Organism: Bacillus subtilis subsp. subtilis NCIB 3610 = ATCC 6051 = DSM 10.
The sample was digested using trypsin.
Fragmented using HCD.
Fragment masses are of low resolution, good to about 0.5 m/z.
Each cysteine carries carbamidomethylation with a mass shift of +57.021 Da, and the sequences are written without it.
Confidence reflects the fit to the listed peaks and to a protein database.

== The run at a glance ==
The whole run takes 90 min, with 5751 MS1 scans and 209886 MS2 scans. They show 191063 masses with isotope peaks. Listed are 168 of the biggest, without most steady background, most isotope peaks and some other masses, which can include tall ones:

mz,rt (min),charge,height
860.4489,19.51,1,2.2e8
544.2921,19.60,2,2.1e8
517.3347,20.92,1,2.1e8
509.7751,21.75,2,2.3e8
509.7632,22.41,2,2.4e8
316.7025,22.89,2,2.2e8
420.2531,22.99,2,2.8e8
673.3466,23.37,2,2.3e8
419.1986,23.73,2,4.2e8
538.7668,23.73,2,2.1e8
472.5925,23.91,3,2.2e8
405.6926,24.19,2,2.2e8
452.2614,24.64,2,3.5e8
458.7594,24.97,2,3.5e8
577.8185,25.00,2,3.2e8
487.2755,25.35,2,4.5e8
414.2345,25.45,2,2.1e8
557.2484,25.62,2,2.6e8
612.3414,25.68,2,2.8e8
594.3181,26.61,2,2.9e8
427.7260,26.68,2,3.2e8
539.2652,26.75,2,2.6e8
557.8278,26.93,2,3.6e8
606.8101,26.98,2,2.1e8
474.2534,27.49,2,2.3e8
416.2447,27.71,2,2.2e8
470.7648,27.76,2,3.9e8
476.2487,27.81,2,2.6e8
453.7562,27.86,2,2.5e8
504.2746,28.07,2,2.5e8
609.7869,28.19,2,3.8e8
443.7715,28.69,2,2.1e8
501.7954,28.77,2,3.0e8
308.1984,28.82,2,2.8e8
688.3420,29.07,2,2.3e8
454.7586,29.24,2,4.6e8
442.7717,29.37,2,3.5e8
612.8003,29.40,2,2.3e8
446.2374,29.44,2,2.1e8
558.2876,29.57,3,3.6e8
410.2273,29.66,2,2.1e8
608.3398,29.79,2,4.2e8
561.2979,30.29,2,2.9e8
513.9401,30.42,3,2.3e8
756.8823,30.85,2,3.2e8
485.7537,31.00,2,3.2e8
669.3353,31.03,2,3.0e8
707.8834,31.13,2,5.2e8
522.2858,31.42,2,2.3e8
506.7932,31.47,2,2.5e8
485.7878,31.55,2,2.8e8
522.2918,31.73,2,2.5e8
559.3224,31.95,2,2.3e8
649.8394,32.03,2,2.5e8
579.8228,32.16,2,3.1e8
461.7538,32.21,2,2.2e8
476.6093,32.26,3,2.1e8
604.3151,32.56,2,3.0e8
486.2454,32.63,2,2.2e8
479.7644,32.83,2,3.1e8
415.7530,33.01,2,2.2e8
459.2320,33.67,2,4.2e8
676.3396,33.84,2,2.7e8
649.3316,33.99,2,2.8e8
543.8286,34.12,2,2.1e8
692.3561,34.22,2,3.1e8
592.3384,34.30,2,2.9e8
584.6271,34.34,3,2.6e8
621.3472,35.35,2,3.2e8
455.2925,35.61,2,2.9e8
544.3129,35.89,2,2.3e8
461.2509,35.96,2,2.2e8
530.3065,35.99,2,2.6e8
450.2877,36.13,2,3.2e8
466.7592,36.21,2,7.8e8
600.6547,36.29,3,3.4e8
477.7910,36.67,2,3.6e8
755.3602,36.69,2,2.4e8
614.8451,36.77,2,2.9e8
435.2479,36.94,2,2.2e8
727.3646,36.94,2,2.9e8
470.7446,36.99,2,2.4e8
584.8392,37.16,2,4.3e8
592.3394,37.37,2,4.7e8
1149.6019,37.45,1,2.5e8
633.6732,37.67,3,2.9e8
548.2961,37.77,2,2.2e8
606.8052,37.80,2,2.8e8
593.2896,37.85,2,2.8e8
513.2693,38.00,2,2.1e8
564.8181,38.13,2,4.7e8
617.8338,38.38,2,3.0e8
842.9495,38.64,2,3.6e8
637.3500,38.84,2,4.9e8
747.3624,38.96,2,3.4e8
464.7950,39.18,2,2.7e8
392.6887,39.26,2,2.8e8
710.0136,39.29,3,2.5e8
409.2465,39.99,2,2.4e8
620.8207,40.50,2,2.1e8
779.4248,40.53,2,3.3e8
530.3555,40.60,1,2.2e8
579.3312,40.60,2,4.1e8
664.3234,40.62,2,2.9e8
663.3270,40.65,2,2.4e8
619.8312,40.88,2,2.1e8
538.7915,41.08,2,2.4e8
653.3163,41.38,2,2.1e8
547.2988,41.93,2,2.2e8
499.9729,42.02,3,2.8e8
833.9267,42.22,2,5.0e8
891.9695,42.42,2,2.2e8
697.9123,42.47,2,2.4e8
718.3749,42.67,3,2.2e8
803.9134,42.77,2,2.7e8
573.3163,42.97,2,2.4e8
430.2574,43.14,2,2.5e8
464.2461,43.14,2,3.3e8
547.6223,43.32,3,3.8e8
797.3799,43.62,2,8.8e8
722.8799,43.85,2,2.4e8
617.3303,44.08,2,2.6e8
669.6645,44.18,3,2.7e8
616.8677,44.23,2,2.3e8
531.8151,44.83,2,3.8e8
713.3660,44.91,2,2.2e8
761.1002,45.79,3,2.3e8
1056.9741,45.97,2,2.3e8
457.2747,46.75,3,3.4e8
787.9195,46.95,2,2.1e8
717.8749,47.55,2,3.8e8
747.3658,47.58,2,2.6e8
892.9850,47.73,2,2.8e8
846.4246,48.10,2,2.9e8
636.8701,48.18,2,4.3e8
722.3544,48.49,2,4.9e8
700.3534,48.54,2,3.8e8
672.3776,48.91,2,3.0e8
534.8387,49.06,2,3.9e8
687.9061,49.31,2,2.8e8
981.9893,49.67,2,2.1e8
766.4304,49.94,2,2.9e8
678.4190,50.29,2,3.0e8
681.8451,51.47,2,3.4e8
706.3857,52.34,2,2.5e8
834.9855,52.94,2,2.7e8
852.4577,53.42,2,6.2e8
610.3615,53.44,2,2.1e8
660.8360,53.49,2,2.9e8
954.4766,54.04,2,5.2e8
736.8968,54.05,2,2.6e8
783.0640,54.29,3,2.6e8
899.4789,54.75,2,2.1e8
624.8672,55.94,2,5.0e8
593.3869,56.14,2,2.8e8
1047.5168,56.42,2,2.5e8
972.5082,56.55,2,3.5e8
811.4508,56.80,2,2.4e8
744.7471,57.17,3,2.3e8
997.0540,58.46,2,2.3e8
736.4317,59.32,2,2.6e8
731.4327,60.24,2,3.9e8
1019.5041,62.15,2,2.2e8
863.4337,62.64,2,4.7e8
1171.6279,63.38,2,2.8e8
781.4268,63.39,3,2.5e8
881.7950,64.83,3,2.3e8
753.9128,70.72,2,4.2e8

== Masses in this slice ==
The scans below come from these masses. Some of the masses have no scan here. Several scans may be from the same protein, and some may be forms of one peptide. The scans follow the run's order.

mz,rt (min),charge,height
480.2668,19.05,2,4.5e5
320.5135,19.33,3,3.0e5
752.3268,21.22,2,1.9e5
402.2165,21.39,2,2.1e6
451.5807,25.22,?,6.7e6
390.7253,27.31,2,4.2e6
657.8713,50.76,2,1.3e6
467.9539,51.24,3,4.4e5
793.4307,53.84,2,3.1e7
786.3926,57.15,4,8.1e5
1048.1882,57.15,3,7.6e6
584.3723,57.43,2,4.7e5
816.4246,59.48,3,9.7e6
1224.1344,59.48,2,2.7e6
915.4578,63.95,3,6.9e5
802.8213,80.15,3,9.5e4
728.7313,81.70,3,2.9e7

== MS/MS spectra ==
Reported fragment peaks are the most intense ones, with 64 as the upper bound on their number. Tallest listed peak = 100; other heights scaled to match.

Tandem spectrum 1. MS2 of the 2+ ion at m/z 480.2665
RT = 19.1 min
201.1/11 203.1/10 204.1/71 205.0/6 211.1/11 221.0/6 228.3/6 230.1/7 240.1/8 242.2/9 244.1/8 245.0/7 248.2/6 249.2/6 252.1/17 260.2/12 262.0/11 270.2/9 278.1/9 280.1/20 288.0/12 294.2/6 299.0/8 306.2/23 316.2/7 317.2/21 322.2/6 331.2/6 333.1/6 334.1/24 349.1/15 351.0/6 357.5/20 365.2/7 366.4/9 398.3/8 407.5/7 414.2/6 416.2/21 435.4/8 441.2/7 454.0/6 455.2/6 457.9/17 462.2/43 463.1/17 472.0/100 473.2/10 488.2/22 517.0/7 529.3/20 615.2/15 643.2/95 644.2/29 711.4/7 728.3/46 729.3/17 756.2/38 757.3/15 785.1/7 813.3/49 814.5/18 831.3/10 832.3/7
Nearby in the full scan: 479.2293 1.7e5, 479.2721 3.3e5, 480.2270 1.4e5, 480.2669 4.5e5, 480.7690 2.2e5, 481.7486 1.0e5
Assignments:
y2 +GK 204.1
y3 +L 317.2
y5 +GN 488.2
b2 +RS 244.1
b5 +LDG 529.3
b6 +N 643.2
b7 +L 756.2
b8 +G 813.3
y4-NH3 414.2
b4-H2O 454.0
b4-NH3 455.2
b6 13C 644.2
b7 13C 757.3
b8 13C 814.5
Call: RSLDGNLGK (confidence 99%)
Source protein: Protein Veg (veg, P37466)

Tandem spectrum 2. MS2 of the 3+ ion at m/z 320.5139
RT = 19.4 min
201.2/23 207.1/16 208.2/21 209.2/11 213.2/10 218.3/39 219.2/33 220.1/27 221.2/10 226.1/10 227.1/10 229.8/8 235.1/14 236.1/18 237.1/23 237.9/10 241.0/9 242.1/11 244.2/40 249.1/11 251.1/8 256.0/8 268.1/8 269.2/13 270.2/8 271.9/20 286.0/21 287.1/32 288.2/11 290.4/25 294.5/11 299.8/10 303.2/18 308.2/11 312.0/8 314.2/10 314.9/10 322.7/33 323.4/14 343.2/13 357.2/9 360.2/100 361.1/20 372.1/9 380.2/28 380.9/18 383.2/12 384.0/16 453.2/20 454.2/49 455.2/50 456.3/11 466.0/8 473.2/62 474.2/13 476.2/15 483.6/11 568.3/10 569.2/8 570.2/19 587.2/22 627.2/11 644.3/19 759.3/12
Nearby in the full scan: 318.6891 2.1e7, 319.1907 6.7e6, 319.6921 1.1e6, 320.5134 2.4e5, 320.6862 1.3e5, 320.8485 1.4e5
Assignments:
y2 +KR 303.2
y3 +G 360.2
y4 +L 473.2
y4++ 237.1
y6 +GN 644.3
y6++ 322.7
y7 +D 759.3
y7++ 380.2
b5++ 244.2
y3 13C 361.1
y4 13C 474.2
Call: SLDGNLGKR (confidence 99%)
Source protein: Protein Veg (veg, P37466)

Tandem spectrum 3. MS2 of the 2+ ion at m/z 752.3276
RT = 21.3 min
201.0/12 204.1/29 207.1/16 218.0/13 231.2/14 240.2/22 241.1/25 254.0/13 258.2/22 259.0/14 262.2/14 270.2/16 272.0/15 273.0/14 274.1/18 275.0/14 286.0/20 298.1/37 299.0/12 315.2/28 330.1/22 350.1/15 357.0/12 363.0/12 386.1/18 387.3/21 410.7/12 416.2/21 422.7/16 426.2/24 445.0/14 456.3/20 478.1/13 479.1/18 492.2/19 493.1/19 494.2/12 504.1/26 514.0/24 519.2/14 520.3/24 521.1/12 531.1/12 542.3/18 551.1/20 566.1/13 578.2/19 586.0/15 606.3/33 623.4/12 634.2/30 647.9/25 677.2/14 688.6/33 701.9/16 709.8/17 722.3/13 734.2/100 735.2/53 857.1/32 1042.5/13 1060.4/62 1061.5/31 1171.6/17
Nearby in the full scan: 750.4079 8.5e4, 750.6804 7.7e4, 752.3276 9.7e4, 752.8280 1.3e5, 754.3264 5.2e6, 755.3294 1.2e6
Assignments:
y2 +GK 204.1
y5 +SLD 519.2
y6 +D 634.2
y10 1060.4
b3-H2O 298.1
b4-H2O 426.2
a4 416.2
y10 13C 1061.5
Call: EGEQPAEEDSLDGK (confidence 75%)
Source protein: Replicative helicase loading/DNA remodeling protein DnaB (dnaB, P07908), if the peptide is right

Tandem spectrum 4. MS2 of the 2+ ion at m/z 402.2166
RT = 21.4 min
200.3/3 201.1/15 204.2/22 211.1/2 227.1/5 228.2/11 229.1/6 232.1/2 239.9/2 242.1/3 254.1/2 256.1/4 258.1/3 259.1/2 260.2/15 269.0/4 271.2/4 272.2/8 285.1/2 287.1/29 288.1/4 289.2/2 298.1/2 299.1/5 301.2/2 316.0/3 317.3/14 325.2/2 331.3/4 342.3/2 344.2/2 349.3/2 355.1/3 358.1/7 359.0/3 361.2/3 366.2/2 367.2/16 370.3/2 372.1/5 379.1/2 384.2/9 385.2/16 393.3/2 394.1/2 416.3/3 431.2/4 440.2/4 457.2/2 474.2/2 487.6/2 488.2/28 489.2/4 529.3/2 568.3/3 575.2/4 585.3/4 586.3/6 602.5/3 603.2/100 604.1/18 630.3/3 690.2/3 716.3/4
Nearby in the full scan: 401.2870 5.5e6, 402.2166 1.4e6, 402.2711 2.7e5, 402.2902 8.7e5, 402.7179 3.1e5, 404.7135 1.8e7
Relative to scan 1, the neutral mass is about 156.10 Da lighter. Shared peaks include that scan's y2, y3 and y5.
Assignments:
y2 +GK 204.2
y3 +L 317.3
y4 +N 431.2
y5 +G 488.2
y6 +D 603.2
y7 +L 716.3
b2 +SL 201.1
b3 +D 316.0
y6-H2O 585.3
y6-NH3 586.3
b3-H2O 298.1
b4-H2O 355.1
y5 13C 489.2
y6 13C 604.1
Call: SLDGNLGK (confidence 99%)
Source protein: Protein Veg (veg, P37466)

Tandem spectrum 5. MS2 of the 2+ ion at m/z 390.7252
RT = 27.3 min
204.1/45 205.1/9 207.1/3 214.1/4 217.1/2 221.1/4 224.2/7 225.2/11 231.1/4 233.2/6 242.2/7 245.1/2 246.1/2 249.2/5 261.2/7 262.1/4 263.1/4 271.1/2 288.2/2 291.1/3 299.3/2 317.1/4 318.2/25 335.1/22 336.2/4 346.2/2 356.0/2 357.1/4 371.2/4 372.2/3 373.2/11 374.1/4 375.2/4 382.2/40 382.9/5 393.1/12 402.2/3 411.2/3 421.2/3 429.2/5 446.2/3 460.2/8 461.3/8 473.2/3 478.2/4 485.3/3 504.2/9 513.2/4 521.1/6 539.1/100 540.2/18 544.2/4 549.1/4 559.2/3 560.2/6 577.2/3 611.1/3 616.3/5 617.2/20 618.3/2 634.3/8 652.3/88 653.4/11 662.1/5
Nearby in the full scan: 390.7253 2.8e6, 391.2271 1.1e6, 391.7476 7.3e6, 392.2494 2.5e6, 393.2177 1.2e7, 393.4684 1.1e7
Assignments:
y2 +GK 204.1
y3 +M 335.1
y5 +FG 539.1
y6 +L 652.3
b2 +KL 242.2
b4 +FG 446.2
b5 +M 577.2
b6 +G 634.3
y3-H2O 317.1
y3-NH3 318.2
b2-H2O 224.2
b2-NH3 225.2
b3-H2O 371.2
b4-NH3 429.2
b5-NH3 560.2
b6-H2O 616.3
b6-NH3 617.2
y5 13C 540.2
b6-NH3 13C 618.3
y6 13C 653.4
Call: KLFGMGK (confidence 99%)
Source protein: Phosphotransferase enzyme IIA component PtsA (ptsA, P50829)

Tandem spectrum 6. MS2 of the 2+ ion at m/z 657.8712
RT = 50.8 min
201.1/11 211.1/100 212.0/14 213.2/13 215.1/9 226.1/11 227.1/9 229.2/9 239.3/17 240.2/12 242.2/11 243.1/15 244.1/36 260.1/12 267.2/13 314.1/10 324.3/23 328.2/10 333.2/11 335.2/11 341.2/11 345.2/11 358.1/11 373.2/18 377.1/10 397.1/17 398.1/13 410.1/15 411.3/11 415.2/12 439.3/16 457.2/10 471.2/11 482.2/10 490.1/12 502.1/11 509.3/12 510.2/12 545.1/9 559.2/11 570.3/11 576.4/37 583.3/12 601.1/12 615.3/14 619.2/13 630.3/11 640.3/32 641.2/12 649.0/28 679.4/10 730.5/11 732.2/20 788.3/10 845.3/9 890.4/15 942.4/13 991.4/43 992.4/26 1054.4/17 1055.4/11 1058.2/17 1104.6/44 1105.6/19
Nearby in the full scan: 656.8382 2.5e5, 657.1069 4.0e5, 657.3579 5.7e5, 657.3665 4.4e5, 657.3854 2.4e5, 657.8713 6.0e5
Assignments:
y2 +IK 260.1
y3 +L 373.2
y4 +E 502.1
y5 +L 615.3
y6 +D 730.5
y7 +C 890.4
y8 +T 991.4
y9 +I 1104.6
b2 +PL 211.1
b3 +I 324.3
b8 942.4
y2-H2O 242.2
y2-NH3 243.1
prec-H2O++ 649.0
y8 13C 992.4
y9 13C 1105.6
Call: PLITCDLELIK (confidence 99%)
Source protein: Phosphotransferase enzyme IIA component PtsA (ptsA, P50829)

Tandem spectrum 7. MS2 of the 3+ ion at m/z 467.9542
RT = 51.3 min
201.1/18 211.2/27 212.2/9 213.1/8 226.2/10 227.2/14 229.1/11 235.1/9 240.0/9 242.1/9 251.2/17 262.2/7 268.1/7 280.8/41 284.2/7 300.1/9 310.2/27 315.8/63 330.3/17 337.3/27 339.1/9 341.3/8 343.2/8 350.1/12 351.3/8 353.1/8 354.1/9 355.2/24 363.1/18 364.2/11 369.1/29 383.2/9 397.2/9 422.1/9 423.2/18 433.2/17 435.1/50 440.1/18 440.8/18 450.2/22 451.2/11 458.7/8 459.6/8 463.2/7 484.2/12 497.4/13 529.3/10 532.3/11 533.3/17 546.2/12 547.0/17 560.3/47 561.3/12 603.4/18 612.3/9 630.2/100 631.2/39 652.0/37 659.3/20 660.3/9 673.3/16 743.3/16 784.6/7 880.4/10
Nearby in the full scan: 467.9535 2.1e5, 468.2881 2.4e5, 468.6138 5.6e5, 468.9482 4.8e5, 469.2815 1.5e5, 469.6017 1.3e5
Assignments:
y2 +DK 262.2
y3 +T 363.1
y5 +GI 533.3
y6 +P 630.2
y6++ 315.8
y7 +I 743.3
y8 +H 880.4
y8++ 440.8
y9++ +I 497.4
y10++ +V 547.0
y11++ +L 603.4
y12++ +P 652.0
b3 +VPL 310.2
b6 +VIH 659.3
b6++ 330.3
y12+++ or b8++ 435.1
y6 13C 631.2
b6 13C 660.3
Call: VPLVIHIPGITDK (confidence 99%)
Source protein: Lipoteichoic acid synthase-like YqgS (yqgS, P54496)

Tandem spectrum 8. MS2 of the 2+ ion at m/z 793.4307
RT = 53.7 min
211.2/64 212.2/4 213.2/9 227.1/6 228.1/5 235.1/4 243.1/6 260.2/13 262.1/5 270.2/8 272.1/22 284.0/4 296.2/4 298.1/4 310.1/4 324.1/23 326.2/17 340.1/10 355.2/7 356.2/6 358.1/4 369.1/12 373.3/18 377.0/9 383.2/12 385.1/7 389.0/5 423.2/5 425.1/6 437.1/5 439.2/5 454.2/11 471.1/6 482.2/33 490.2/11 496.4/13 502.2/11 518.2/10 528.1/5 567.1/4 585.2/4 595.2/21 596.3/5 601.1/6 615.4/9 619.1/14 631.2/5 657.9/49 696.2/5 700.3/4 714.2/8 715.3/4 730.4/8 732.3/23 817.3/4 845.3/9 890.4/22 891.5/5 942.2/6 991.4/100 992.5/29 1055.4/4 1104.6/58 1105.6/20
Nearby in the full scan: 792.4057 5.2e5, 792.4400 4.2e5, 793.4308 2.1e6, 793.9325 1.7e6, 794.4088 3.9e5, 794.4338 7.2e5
Compared with scan 6, the neutral mass is about 271.12 Da heavier. Recurring here: scan 6's y2, y3, y4, y5, y6, y7, y8 and y9. Shifted by that mass: scan 6's b2 to 482.2 (b5 here), b3 to 595.2 (b6 here).
Assignments:
y2 +IK 260.2
y3 +L 373.3
y4 +E 502.2
y5 +L 615.4
y6 +D 730.4
y7 +C 890.4
y8 +T 991.4
y8++ 496.4
y9 +I 1104.6
y11++ +PL 657.9
b3 +VGD 272.1
b4 +P 369.1
b5 +L 482.2
b6 +I 595.2
y2-NH3 243.1
y3-H2O 355.2
a5 454.2
b6 13C 596.3
y7 13C 891.5
y8 13C 992.5
y9 13C 1105.6
Call: VGDPLITCDLELIK (confidence 99%)
Source protein: Phosphotransferase enzyme IIA component PtsA (ptsA, P50829)

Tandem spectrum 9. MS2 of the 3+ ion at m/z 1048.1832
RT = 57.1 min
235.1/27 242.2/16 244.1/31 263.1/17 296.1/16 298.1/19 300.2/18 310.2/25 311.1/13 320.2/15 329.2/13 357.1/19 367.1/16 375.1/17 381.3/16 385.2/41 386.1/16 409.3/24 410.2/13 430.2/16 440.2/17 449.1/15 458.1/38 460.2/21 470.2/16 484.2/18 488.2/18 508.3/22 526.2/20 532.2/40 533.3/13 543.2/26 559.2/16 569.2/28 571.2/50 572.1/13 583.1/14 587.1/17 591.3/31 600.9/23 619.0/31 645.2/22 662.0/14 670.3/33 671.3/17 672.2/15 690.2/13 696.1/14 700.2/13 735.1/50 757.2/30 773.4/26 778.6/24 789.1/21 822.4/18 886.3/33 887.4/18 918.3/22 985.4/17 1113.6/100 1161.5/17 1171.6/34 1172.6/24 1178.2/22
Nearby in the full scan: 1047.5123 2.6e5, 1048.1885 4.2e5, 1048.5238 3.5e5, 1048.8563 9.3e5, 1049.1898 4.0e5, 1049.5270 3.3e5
Assignments:
y3 +HTK 385.2
y4 +F 532.2
y5 +I 645.2
y6 +Q 773.4
y8 +VI 985.4
y10 +GE 1171.6
y13++ +PAE 735.1
b2 +MM 263.1
b3 +G 320.2
b4 +E 449.1
b6 +GI 619.0
b7 +A 690.2
b8 +V 789.1
b9 +E 918.3
y3-H2O 367.1
a2 235.1
y7 or b18++ 886.3
y4 13C 533.3
y10 13C 1172.6
Call: MMGEGIAVEPSSGEIVSPAEGEVIQIFHTK (confidence 99%)
Source protein: Phosphotransferase enzyme IIA component PtsA (ptsA, P50829)

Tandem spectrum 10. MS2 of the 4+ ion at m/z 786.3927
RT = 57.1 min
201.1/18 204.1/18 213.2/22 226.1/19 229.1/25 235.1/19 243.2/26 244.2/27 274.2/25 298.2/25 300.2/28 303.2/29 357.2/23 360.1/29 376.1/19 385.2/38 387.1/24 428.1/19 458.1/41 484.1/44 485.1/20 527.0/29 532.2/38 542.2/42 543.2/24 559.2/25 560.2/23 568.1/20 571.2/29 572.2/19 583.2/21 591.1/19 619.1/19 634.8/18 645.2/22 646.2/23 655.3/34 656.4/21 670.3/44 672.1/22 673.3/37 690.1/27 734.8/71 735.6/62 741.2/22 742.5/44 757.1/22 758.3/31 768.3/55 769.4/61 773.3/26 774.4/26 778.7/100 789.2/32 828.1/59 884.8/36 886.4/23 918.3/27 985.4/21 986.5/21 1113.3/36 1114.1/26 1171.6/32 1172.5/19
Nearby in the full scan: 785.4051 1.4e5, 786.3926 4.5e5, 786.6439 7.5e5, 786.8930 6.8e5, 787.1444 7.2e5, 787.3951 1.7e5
Same neutral mass as scan 9, in a different charge state and at about the same time. Shared peaks include that scan's b9, y3, y4, y5, y6, y8, y10 and y13++.
Assignments:
y3 +HTK 385.2
y4 +F 532.2
y5 +I 645.2
y6 +Q 773.3
y8 +VI 985.4
y10 +GE 1171.6
y13++ +PAE 734.8
y14++ +S 778.7
y15++ +V 828.1
y16++ +I 884.8
y21++ 1113.3
y21+++ 742.5
b6 619.1
b7 +A 690.1
b8 +V 789.2
b9 +E 918.3
b20++ 986.5
a2 235.1
y7 or b18++ 886.4
y10 13C 1172.5
Call: MMGEGIAVEPSSGEIVSPAEGEVIQIFHTK (confidence 99%)
Source protein: Phosphotransferase enzyme IIA component PtsA (ptsA, P50829)

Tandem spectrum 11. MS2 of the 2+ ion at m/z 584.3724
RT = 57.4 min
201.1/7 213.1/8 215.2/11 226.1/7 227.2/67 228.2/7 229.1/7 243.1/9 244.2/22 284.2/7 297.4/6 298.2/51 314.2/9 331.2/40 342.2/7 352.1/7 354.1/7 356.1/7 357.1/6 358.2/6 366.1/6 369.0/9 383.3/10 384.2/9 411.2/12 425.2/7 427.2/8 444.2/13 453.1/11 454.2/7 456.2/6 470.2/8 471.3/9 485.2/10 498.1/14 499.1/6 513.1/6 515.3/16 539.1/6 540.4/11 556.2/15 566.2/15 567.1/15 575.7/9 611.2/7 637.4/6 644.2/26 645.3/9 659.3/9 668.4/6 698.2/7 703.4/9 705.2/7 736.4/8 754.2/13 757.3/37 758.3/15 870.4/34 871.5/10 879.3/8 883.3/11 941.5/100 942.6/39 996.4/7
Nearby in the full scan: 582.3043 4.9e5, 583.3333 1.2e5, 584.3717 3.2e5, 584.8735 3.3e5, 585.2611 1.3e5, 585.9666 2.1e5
Assignments:
y2 +PK 244.2
y3 +S 331.2
y4 +I 444.2
y5 +A 515.3
y6 +E 644.2
y7 +L 757.3
y8 +L 870.4
y9 +A 941.5
y9++ 471.3
b2 +LI 227.2
b3 +A 298.2
b4 +L 411.2
y2-H2O 226.1
y3-NH3 314.2
a4 383.3
y6 13C 645.3
y7 13C 758.3
y8 13C 871.5
y9 13C 942.6
Call: LIALLEAISPK (confidence 99%)
Source protein: Replicative helicase loading/DNA remodeling protein DnaB (dnaB, P07908)

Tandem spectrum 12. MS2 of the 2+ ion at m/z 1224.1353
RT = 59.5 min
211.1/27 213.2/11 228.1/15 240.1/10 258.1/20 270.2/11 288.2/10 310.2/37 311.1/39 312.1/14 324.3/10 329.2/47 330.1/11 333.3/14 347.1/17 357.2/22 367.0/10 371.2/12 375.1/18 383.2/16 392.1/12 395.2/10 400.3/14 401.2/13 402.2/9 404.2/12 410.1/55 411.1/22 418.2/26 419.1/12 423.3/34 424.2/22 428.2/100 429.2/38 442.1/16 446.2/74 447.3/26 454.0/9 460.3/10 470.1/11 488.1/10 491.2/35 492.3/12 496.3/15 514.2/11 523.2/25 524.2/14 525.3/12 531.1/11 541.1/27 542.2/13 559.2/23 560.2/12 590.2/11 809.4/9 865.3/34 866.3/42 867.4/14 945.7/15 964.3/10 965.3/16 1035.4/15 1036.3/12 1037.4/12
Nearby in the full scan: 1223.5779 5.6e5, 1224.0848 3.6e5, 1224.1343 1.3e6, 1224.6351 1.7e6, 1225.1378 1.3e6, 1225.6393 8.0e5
Assignments:
y3 +GEK 333.3
y4 +A 404.2
y5 +S 491.2
y6 +V 590.2
y9 +GSM 865.3
y10 +V 964.3
y11 +A 1035.4
b4 347.1
b5 +V 446.2
b6 +I 559.2
y2-H2O 258.1
b3-H2O 228.1
b4-H2O 329.2
b5-H2O 428.2
b6-H2O 541.1
a5 418.2
b5-H2O 13C 429.2
b5 13C 447.3
y5 13C 492.3
y11 13C 1036.3
Call: ASSTVIPIVIMNGEAVGSMVSAGEK (confidence 90%)
Source protein: Phosphotransferase enzyme IIA component PtsA (ptsA, P50829)

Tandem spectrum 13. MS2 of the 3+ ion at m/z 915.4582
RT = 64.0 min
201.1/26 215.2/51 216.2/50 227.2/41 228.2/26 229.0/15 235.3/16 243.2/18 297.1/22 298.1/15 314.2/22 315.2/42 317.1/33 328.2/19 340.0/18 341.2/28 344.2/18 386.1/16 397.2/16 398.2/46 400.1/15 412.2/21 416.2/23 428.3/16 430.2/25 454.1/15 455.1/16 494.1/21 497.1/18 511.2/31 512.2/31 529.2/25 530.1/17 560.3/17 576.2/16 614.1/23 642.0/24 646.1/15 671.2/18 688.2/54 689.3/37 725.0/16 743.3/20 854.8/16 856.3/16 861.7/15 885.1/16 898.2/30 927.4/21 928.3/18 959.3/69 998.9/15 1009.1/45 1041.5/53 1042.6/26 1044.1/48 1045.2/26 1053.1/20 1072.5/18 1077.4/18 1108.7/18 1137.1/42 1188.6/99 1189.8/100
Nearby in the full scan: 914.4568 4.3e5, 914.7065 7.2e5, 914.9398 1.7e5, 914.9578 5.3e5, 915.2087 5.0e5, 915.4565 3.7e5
Assignments: none
Call: no peptide assigned

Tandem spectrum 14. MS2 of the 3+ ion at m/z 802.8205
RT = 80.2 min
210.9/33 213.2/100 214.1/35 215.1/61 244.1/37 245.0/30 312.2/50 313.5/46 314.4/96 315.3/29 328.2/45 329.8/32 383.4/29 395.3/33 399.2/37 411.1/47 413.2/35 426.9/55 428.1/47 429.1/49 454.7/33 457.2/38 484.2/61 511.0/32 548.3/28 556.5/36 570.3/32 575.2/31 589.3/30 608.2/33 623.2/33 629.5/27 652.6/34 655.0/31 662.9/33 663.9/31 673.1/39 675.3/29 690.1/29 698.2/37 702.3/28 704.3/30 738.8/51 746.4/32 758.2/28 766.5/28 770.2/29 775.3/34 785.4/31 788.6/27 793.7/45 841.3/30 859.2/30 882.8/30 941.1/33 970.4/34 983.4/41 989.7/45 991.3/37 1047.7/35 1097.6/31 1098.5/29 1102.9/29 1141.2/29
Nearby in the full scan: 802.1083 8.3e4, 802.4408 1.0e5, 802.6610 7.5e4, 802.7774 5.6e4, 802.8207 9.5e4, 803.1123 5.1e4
Assignments: none
Call: no reliable match

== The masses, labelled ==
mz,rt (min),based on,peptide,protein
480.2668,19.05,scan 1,RSLDGNLGK,veg
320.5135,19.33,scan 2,SLDGNLGKR,veg
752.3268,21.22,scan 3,EGEQPAEEDSLDGK (uncertain),"dnaB, if the peptide is right"
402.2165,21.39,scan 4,SLDGNLGK,veg
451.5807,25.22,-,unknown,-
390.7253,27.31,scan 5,KLFGMGK,ptsA
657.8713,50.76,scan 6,PLITCDLELIK,ptsA
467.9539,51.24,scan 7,VPLVIHIPGITDK,yqgS
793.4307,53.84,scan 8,VGDPLITCDLELIK,ptsA
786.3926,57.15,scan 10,MMGEGIAVEPSSGEIVSPAEGEVIQIFHTK,ptsA
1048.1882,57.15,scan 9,MMGEGIAVEPSSGEIVSPAEGEVIQIFHTK,ptsA
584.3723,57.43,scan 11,LIALLEAISPK,dnaB
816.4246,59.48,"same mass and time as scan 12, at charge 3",ASSTVIPIVIMNGEAVGSMVSAGEK,ptsA
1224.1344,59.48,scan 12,ASSTVIPIVIMNGEAVGSMVSAGEK,ptsA
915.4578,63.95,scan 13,unknown,-
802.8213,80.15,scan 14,unknown,-
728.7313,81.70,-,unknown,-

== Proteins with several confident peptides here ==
- Scans 1, 2 and 4: 3 peptides of Protein Veg (veg, P37466). These scans cover residues 10-19 of its 86 residues.
- Scans 5, 6, 8, 9, 10 and 12: 5 peptides of Phosphotransferase enzyme IIA component PtsA (ptsA, P50829). These scans cover residues 4-10, 43-72, 113-126 and 129-153 of its 168 residues.